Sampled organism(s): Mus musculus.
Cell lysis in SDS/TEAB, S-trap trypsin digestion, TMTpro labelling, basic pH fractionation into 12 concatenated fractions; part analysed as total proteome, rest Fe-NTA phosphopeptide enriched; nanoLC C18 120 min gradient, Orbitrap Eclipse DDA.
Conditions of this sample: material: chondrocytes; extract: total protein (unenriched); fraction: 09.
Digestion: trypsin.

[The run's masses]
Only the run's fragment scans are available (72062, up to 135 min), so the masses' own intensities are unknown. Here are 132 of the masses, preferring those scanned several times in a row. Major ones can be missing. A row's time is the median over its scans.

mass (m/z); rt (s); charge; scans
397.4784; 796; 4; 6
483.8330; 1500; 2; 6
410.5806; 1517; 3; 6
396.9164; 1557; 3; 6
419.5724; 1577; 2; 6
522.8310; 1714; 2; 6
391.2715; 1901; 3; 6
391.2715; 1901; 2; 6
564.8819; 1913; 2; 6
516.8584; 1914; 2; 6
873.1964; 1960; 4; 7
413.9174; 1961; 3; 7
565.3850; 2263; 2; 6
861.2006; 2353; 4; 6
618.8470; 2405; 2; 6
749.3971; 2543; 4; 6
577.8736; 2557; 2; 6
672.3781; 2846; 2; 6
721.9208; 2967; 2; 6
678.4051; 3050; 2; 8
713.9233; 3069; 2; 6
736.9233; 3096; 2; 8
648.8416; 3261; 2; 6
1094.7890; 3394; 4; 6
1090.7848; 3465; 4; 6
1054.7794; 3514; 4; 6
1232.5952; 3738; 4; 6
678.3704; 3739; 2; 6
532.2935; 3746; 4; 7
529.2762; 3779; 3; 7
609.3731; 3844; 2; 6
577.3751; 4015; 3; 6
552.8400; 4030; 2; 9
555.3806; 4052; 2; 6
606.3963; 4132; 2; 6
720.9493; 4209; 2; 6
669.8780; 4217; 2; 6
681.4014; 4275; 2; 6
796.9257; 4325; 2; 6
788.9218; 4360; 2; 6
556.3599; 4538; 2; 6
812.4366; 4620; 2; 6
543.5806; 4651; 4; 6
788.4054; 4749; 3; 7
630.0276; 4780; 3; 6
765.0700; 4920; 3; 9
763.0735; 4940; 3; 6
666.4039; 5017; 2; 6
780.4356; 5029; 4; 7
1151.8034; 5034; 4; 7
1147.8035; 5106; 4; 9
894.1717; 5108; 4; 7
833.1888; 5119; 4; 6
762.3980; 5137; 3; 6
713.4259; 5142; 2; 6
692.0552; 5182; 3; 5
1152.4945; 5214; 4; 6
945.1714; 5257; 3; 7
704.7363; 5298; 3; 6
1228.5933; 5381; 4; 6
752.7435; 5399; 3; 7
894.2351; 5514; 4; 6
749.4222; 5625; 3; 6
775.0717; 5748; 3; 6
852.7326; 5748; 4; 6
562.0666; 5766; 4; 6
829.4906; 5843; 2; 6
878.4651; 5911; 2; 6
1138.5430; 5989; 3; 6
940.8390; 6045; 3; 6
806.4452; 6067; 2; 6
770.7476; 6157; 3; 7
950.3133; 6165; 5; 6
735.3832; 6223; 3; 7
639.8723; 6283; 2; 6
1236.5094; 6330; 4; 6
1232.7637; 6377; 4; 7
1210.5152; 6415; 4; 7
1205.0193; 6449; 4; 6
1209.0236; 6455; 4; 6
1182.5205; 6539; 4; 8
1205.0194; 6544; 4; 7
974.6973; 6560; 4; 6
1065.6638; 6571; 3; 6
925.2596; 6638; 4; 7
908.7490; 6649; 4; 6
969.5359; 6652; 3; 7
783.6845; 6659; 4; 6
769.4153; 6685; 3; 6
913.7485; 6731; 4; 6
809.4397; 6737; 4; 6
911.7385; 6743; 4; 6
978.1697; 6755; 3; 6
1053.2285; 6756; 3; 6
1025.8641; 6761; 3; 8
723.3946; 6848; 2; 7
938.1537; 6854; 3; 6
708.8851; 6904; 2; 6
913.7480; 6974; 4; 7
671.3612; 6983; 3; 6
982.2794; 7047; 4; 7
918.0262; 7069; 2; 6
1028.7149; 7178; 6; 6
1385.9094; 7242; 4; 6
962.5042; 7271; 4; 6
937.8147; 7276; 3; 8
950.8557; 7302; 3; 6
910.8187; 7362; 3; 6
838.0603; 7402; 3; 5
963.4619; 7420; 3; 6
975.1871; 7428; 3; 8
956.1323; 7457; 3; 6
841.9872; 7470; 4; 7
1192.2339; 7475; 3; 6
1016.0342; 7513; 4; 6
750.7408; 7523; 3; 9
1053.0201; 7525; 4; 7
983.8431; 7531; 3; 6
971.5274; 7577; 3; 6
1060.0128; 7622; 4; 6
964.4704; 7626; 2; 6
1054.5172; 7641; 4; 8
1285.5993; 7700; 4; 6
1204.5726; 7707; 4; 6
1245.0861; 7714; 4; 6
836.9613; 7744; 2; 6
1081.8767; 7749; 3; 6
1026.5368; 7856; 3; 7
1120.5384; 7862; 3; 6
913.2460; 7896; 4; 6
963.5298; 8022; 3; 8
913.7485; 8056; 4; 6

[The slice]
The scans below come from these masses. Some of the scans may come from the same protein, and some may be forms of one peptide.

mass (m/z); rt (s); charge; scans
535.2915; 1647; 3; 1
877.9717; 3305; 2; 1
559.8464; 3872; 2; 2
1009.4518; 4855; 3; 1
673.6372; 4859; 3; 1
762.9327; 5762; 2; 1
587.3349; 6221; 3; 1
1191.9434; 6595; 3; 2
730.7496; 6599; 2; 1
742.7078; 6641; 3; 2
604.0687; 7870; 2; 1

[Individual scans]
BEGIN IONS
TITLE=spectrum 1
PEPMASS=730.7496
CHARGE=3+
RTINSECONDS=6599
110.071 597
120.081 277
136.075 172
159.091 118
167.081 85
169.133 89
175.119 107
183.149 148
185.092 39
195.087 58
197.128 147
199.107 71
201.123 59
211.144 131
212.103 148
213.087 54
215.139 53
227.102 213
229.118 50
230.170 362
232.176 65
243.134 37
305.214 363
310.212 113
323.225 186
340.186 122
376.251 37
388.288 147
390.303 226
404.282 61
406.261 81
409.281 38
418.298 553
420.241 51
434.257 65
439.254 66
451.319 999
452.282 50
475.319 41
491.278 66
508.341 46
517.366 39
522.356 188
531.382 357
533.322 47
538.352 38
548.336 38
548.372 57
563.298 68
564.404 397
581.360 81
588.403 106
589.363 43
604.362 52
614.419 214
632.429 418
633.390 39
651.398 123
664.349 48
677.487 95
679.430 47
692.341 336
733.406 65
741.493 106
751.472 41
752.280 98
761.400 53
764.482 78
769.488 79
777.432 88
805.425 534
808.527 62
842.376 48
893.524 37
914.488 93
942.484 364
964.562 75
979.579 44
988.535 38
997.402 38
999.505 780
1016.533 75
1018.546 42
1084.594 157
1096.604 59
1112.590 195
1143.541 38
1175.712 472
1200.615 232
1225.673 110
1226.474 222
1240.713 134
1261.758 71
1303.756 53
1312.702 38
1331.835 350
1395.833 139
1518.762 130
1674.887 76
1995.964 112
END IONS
Leading candidate: no peptide assigned

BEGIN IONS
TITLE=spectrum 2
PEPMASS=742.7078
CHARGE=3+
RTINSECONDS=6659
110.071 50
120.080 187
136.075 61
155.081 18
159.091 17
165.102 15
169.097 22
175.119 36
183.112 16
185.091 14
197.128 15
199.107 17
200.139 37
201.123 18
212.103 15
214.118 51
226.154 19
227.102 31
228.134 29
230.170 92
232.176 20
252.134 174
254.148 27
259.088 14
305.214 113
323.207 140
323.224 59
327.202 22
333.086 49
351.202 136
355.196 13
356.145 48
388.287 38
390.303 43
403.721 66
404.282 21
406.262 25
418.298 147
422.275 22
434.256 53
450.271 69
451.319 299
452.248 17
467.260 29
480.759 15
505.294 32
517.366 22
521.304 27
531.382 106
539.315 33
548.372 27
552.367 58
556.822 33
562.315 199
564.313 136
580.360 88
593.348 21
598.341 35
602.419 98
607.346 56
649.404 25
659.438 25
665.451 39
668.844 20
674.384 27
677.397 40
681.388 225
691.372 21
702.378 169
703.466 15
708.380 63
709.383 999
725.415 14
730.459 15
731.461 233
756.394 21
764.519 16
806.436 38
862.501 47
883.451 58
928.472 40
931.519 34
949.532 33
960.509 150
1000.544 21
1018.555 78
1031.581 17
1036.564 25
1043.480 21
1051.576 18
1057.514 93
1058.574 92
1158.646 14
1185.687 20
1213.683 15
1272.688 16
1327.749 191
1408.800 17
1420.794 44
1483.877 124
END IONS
Leading candidate: (tmtpro)-LLAEMSSFC(cam)GDMEK(tmtpro) (0.99)
Protein: Apoptosis inhibitor 5 (Api5, O35841)
Labelled peaks: 451.319 = y1 | 580.360 = y2 | 883.451 = y5 | 1043.480 = y6 | 418.298 = b1 | 531.382 = b2 | 602.419 = b3 | 731.461 = b4 | 862.501 = b5 | 949.532 = b6 | 1036.564 = b7 | 931.519 = b6-H2O | 1018.555 = b7-H2O | 390.303 = a1 | 703.466 = a4 | 333.086 = internal C(cam)GD | 120.080 = imm F | 305.214 = tag ion

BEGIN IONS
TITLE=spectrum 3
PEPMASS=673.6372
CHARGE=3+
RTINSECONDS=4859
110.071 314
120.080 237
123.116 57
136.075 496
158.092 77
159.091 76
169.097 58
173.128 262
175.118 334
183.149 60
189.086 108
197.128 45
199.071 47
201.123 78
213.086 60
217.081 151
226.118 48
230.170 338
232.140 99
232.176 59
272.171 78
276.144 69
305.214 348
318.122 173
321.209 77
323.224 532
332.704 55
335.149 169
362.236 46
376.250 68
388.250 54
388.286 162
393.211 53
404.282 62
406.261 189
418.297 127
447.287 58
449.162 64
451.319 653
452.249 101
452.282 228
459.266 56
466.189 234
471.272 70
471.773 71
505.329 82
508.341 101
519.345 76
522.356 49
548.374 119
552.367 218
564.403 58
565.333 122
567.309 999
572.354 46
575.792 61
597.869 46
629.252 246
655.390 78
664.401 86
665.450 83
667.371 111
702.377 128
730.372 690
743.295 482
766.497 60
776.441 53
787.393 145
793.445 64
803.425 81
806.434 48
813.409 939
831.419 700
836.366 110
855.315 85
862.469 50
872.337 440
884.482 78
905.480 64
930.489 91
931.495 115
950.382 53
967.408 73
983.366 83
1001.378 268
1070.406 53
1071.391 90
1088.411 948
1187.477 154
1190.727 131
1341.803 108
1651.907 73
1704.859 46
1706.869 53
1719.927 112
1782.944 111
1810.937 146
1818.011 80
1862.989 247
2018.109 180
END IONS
Leading candidate: (tmtpro)-FDYTVSEENYMC(cam)R isolated at M+1 (0.99)
Protein: Glucosamine 6-phosphate N-acetyltransferase (Gnpnat1, Q9JK38)
Labelled peaks: 175.118 = y1 | 335.149 = y2 | 466.189 = y3 | 629.252 = y4 | 743.295 = y5 | 872.337 = y6 | 1001.378 = y7 | 1088.411 = y8 | 1187.477 = y9 | 452.282 = b1 | 567.309 = b2 | 730.372 = b3 | 831.419 = b4 | 930.489 = b5 | 158.092 = y1-NH3 | 318.122 = y2-NH3 | 449.162 = y3-NH3 | 855.315 = y6-NH3 | 983.366 = y7-H2O | 1070.406 = y8-H2O | 1071.391 = y8-NH3 | 813.409 = b4-H2O | 702.377 = a3 | 803.425 = a4 | 173.128 = internal TV-CO | 189.086 = internal SE-CO | 199.071 = internal SE-H2O | 201.123 = internal TV | 217.081 = internal SE | 120.080 = imm F | 136.075 = imm Y | 305.214 = tag ion | 931.495 = b5 isotope

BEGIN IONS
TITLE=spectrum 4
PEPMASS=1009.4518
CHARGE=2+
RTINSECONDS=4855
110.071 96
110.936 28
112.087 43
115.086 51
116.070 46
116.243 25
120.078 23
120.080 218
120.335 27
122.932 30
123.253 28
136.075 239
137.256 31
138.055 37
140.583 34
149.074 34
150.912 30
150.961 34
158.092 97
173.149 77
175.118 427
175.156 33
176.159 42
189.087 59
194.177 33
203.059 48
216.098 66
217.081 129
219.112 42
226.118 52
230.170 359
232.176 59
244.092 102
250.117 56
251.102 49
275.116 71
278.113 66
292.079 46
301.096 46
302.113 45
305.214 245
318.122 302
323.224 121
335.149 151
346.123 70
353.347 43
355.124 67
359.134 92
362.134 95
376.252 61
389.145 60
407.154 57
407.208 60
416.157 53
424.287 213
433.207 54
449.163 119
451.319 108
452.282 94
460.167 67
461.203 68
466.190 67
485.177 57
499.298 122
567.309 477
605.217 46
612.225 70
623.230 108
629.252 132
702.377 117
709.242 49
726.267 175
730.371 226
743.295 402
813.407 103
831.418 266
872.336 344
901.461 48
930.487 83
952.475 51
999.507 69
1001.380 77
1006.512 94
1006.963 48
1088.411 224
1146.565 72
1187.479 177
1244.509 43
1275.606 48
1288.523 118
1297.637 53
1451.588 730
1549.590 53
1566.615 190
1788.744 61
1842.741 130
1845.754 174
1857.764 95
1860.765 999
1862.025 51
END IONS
Leading candidate: (tmtpro)-FDYTVSEENYMC(cam)R (0.99)
Protein: Glucosamine 6-phosphate N-acetyltransferase (Gnpnat1, Q9JK38)
Labelled peaks: 175.118 = y1 | 335.149 = y2 | 466.190 = y3 | 629.252 = y4 | 743.295 = y5 | 872.336 = y6 | 1001.380 = y7 | 1088.411 = y8 | 1187.479 = y9 | 1288.523 = y10 | 1451.588 = y11 | 1566.615 = y12 | 452.282 = b1 | 567.309 = b2 | 730.371 = b3 | 831.418 = b4 | 930.487 = b5 | 1146.565 = b7 | 1275.606 = b8 | 158.092 = y1-NH3 | 318.122 = y2-NH3 | 449.163 = y3-NH3 | 612.225 = y4-NH3 | 726.267 = y5-NH3 | 1549.590 = y12-NH3 | 813.407 = b4-H2O | 999.507 = b6-H2O | 424.287 = a1 | 702.377 = a3 | 189.087 = internal SE-CO | 216.098 = internal EN-CO | 217.081 = internal SE | 244.092 = internal EN | 250.117 = internal NY-CO | 278.113 = internal NY | 292.079 = internal MC(cam) | 346.123 = internal SEE | 389.145 = internal ENY-H2O | 407.154 = internal ENY | 460.167 = internal SEEN | 112.087 = imm R-NH3 | 120.080 = imm F | 136.075 = imm Y | 305.214 = tag ion

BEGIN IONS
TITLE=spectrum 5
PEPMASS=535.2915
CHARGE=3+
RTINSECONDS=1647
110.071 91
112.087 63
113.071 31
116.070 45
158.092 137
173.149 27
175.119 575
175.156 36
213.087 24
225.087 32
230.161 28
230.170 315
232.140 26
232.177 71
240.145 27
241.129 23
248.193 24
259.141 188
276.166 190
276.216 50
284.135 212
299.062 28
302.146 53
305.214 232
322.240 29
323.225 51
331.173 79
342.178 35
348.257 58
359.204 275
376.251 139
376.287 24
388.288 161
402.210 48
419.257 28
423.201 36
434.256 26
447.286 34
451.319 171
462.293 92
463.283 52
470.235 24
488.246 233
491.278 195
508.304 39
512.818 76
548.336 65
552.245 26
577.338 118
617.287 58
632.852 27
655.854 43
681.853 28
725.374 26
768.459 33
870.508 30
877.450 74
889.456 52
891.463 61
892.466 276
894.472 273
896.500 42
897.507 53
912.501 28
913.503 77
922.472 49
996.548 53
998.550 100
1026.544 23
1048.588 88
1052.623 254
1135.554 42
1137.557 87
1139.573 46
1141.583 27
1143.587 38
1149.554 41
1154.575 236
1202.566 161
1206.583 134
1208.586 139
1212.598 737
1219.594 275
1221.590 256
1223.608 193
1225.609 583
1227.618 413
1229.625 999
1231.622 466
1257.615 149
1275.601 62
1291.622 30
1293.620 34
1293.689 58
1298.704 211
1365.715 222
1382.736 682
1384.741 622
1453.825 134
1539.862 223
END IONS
Leading candidate: (tmtpro)-ADK(tmtpro)EEM(ox)TR (0.90)
Protein: V-type proton ATPase subunit C 1 (Atp6v1c1, Q9Z1G3)
Labelled peaks: 175.119 = y1 | 276.166 = y2 | 423.201 = y3 | 552.245 = y4 | 376.251 = b1 | 491.278 = b2 | 462.293 = b3^2+ | 1052.623 = b4 | 158.092 = y1-NH3 | 259.141 = y2-NH3 | 359.204 = y3-CH4SO | 488.246 = y4-CH4SO | 617.287 = y5-CH4SO | 655.854 = b6-H2O^2+ | 348.257 = a1 | 463.283 = a2 | 112.087 = imm R-NH3 | 305.214 = tag ion

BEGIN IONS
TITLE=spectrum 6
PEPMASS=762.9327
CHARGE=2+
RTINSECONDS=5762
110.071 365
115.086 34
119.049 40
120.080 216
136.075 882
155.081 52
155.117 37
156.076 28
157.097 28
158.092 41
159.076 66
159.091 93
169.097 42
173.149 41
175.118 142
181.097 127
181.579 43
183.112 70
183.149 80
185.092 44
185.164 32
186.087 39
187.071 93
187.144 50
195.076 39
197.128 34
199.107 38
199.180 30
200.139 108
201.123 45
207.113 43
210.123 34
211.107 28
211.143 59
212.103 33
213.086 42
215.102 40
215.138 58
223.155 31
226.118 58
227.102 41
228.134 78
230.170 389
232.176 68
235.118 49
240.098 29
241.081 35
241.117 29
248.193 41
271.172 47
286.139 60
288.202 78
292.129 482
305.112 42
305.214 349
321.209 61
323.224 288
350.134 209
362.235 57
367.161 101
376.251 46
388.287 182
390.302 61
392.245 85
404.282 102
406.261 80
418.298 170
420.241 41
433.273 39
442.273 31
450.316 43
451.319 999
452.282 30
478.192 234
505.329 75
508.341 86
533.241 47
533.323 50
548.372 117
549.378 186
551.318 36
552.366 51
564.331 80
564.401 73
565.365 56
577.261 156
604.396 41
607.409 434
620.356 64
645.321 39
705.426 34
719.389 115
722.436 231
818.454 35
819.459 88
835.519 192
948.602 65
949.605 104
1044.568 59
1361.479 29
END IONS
Leading candidate: DAYQVILDGVK(tmtpro) (0.99)
Protein: Apoptosis inhibitor 5 (Api5, O35841)
Labelled peaks: 451.319 = y1 | 607.409 = y3 | 722.436 = y4 | 835.519 = y5 | 948.602 = y6 | 187.071 = b2 | 350.134 = b3 | 478.192 = b4 | 577.261 = b5 | 159.076 = a2 | 286.139 = internal LDG | 136.075 = imm Y | 305.214 = tag ion

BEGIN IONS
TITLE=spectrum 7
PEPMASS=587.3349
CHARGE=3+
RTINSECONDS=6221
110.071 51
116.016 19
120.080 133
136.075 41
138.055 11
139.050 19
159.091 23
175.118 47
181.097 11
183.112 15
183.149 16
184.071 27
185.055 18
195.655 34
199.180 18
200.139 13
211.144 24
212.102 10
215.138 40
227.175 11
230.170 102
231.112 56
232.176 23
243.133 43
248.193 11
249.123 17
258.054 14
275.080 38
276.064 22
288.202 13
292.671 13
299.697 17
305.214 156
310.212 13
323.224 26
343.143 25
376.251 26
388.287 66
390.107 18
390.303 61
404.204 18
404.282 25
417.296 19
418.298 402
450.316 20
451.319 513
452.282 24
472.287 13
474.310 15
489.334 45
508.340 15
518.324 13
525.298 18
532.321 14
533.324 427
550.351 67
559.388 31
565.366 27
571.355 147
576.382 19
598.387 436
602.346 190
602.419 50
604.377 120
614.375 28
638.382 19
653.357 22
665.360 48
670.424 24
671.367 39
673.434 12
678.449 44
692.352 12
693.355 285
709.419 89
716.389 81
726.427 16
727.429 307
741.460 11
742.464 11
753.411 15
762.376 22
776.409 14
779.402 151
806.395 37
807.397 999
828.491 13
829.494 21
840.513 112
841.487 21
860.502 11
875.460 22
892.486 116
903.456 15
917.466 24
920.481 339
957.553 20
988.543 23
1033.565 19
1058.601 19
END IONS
Leading candidate: (tmtpro)-IDC(cam)NLLEFK(tmtpro) (0.99)
Protein: V-type proton ATPase subunit C 1 (Atp6v1c1, Q9Z1G3)
Labelled peaks: 451.319 = y1 | 598.387 = y2 | 299.697 = y2^2+ | 727.429 = y3 | 840.513 = y4 | 418.298 = b1 | 533.324 = b2 | 693.355 = b3 | 807.397 = b4 | 920.481 = b5 | 1033.565 = b6 | 709.419 = y3-H2O | 903.456 = b5-NH3 | 390.303 = a1 | 665.360 = a3 | 779.402 = a4 | 892.486 = a5 | 199.180 = internal LL-CO | 215.138 = internal LE-CO | 227.175 = internal LL | 243.133 = internal LE | 275.080 = internal C(cam)N | 276.064 = internal DC(cam) | 390.107 = internal DC(cam)N | 120.080 = imm F | 305.214 = tag ion

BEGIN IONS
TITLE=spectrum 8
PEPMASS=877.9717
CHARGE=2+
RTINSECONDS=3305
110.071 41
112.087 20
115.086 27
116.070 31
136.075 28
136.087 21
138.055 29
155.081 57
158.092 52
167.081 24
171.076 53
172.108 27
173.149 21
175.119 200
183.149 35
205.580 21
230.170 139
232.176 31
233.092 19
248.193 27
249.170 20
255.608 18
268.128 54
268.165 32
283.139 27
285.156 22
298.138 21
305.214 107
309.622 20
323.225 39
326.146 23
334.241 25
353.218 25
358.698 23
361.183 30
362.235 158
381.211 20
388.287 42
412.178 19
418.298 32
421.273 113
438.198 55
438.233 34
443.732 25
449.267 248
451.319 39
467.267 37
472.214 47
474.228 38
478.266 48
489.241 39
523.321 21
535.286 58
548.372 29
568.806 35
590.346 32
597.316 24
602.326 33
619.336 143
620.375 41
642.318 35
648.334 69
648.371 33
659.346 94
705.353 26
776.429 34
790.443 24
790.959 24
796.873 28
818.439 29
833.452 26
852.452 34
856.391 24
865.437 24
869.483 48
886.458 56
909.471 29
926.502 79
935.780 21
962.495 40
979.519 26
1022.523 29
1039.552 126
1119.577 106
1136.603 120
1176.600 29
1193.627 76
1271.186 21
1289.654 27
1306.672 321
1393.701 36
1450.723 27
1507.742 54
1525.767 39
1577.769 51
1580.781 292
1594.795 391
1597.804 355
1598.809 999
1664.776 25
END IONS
Leading candidate: (tmtpro)-GSP(ox)GPP(ox)GPIGLQGER (0.90)
Protein: Collagen alpha-1(XVI) chain (Col16a1, Q8BLX7)
Labelled peaks: 175.119 = y1 | 361.183 = y3 | 489.241 = y4 | 602.326 = y5 | 659.346 = y6 | 869.483 = y8 | 926.502 = y9 | 1039.552 = y10 | 1136.603 = y11 | 568.806 = y11^2+ | 1193.627 = y12 | 597.316 = y12^2+ | 1306.672 = y13 | 1393.701 = y14 | 362.235 = b1 | 449.267 = b2 | 619.336 = b4 | 886.458 = b7 | 158.092 = y1-NH3 | 472.214 = y4-NH3 | 642.318 = y6-NH3 | 852.452 = y8-NH3 | 909.471 = y9-NH3 | 1022.523 = y10-NH3 | 1119.577 = y11-NH3 | 1176.600 = y12-NH3 | 1289.654 = y13-NH3 | 334.241 = a1 | 421.273 = a2 | 268.128 = internal P(ox)GP | 268.165 = internal GPI | 381.211 = internal P(ox)GPI | 438.198 = internal P(ox)GPP(ox)G | 438.233 = internal P(ox)GPIG | 478.266 = internal PP(ox)GPI | 535.286 = internal PP(ox)GPIG | 112.087 = imm R-NH3 | 305.214 = tag ion

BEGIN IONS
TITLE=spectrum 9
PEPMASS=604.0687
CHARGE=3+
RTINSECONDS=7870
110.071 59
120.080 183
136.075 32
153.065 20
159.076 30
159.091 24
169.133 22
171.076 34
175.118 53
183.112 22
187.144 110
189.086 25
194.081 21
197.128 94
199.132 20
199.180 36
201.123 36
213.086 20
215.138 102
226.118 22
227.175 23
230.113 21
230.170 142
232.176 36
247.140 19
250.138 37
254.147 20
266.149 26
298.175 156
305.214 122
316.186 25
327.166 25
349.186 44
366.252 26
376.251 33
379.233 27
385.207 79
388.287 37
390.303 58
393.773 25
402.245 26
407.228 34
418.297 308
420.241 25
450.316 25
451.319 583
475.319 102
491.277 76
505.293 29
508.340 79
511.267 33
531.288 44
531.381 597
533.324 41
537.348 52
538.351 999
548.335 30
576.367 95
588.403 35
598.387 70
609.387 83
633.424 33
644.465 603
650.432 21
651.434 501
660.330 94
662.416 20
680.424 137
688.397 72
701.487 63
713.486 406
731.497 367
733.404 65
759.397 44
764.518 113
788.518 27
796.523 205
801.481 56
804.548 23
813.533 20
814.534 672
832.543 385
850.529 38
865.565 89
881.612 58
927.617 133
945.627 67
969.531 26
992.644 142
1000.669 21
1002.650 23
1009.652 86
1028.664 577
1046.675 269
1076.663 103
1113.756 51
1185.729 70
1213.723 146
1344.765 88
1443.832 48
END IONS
Leading candidate: (tmtpro)-LLLSTLTLLSK(tmtpro) (0.99)
Protein: Glucosamine 6-phosphate N-acetyltransferase (Gnpnat1, Q9JK38)
Labelled peaks: 451.319 = y1 | 538.351 = y2 | 651.434 = y3 | 764.518 = y4 | 865.565 = y5 | 418.297 = b1 | 531.381 = b2 | 644.465 = b3 | 731.497 = b4 | 832.543 = b5 | 945.627 = b6 | 1046.675 = b7 | 633.424 = y3-H2O | 713.486 = b4-H2O | 814.534 = b5-H2O | 927.617 = b6-H2O | 1028.664 = b7-H2O | 390.303 = a1 | 804.548 = a5 | 598.387 = p-NH3^3+ | 171.076 = internal ST-H2O | 183.112 = internal LS-H2O | 187.144 = internal TL-CO | 189.086 = internal ST | 197.128 = internal TL-H2O | 199.180 = internal LL-CO | 201.123 = internal LS | 215.138 = internal TL | 227.175 = internal LL | 298.175 = internal TLT-H2O | 316.186 = internal TLT | 305.214 = tag ion

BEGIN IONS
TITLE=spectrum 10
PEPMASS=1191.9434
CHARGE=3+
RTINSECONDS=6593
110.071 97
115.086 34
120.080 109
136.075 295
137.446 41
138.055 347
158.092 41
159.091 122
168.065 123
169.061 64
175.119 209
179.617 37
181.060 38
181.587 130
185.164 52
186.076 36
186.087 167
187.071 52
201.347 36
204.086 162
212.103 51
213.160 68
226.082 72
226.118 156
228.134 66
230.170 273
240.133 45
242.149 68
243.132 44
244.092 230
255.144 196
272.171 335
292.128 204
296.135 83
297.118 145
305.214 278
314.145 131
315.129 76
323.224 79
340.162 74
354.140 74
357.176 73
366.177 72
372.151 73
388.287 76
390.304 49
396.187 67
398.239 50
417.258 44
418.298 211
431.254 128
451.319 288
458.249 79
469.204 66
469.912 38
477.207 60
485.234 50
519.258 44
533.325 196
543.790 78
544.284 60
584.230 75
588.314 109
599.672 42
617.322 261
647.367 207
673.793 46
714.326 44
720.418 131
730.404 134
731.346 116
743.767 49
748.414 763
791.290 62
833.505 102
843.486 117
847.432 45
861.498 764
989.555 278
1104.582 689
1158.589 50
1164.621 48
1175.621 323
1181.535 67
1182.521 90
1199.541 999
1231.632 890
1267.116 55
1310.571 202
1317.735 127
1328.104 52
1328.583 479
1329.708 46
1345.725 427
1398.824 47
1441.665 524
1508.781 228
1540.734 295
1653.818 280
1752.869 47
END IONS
Leading candidate: (tmtpro)-LDNTIQDAGLYQGQVLVIEPQNEDGTWPR (0.99)
Protein: Ubiquitin carboxyl-terminal hydrolase 4 (Usp4, P35123)
Labelled peaks: 175.119 = y1 | 272.171 = y2 | 458.249 = y3 | 731.346 = y6 | 366.177 = y6^2+ | 1199.541 = y10 | 1328.583 = y11 | 1441.665 = y12 | 1540.734 = y13 | 1653.818 = y14 | 418.298 = b1 | 533.325 = b2 | 647.367 = b3 | 748.414 = b4 | 861.498 = b5 | 989.555 = b6 | 1104.582 = b7 | 1175.621 = b8 | 1345.725 = b10 | 1508.781 = b11 | 158.092 = y1-NH3 | 255.144 = y2-NH3 | 714.326 = y6-NH3 | 1181.535 = y10-H2O | 1182.521 = y10-NH3 | 1310.571 = y11-H2O | 730.404 = b4-H2O | 843.486 = b5-H2O | 1158.589 = b8-NH3 | 390.304 = a1 | 720.418 = a4 | 833.505 = a5 | 1317.735 = a10 | 185.164 = internal VL-CO | 186.087 = internal QG | 187.071 = internal DA | 213.160 = internal VL | 226.118 = internal PQ | 228.134 = internal QV | 242.149 = internal IQ | 243.132 = internal IE | 244.092 = internal QD | 292.128 = internal YQ | 314.145 = internal QGQ | 315.129 = internal QDA | 340.162 = internal PQN | 354.140 = internal QNE-H2O | 357.176 = internal IQD | 372.151 = internal QNE | 398.239 = internal GQVL | 469.204 = internal EPQN | 477.207 = internal YQGQ | 584.230 = internal PQNED | 136.075 = imm Y | 159.091 = imm W | 305.214 = tag ion

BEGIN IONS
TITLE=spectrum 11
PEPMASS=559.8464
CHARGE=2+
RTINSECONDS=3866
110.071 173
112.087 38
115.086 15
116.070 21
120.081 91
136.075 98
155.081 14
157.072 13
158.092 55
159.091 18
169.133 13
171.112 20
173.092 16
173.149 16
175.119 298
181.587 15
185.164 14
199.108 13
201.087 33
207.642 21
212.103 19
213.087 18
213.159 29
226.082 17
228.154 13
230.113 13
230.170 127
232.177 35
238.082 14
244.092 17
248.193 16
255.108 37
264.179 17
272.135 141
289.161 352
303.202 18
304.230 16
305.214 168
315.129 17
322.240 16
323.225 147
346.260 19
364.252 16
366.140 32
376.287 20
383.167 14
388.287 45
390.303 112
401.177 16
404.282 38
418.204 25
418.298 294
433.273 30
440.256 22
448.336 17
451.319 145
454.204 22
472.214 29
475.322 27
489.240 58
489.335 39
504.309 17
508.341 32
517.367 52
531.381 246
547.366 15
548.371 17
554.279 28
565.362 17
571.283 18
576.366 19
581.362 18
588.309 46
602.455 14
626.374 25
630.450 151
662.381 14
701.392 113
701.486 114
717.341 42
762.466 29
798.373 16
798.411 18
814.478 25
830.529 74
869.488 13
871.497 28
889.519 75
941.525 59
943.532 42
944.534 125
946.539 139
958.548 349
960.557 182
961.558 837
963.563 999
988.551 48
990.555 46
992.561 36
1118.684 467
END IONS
Leading candidate: (tmtpro)-LLVAENR (0.90); alternatively (tmtpro)-ILVAENR (0.05)
The sequence fits with Ile and with Leu.
Protein: CAP-Gly domain-containing linker protein 2 (Clip2, Q9Z0H8) (or a close relative)
Labelled peaks (best match): 175.119 = y1 | 289.161 = y2 | 418.204 = y3 | 489.240 = y4 | 588.309 = y5 | 701.392 = y6 | 418.298 = b1 | 531.381 = b2 | 630.450 = b3 | 701.486 = b4 | 830.529 = b5 | 158.092 = y1-NH3 | 272.135 = y2-NH3 | 401.177 = y3-NH3 | 472.214 = y4-NH3 | 571.283 = y5-NH3 | 390.303 = a1 | 602.455 = a3 | 1118.684 = p | 315.129 = internal AEN | 112.087 = imm R-NH3 | 305.214 = tag ion

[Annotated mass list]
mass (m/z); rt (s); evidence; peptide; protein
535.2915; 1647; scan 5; (tmtpro)-ADK(tmtpro)EEM(ox)TR; Atp6v1c1
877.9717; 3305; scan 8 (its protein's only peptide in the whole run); (tmtpro)-GSP(ox)GPP(ox)GPIGLQGER; Col16a1 (rests on one peptide)
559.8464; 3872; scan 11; (tmtpro)-LLVAENR; Clip2 (or a close relative)
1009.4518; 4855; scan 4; (tmtpro)-FDYTVSEENYMC(cam)R; Gnpnat1
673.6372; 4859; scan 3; (tmtpro)-FDYTVSEENYMC(cam)R isolated at M+1; Gnpnat1
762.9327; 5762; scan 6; DAYQVILDGVK(tmtpro); Api5
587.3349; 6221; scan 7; (tmtpro)-IDC(cam)NLLEFK(tmtpro); Atp6v1c1
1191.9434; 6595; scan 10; (tmtpro)-LDNTIQDAGLYQGQVLVIEPQNEDGTWPR; Usp4
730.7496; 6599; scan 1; no label; -
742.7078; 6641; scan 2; (tmtpro)-LLAEMSSFC(cam)GDMEK(tmtpro); Api5
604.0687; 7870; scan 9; (tmtpro)-LLLSTLTLLSK(tmtpro); Gnpnat1

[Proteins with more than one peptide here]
- Scans 2 and 6: 2 peptides of Apoptosis inhibitor 5 (Api5, O35841). These scans cover residues 26-36 and 289-302 of its 504 residues.
- Scans 3, 4 and 9: 2 peptides of Glucosamine 6-phosphate N-acetyltransferase (Gnpnat1, Q9JK38). These scans cover residues 136-146 and 168-180 of its 184 residues.
- Scans 5 and 7: 2 peptides of V-type proton ATPase subunit C 1 (Atp6v1c1, Q9Z1G3). These scans cover residues 260-267 and 374-382 of its 382 residues.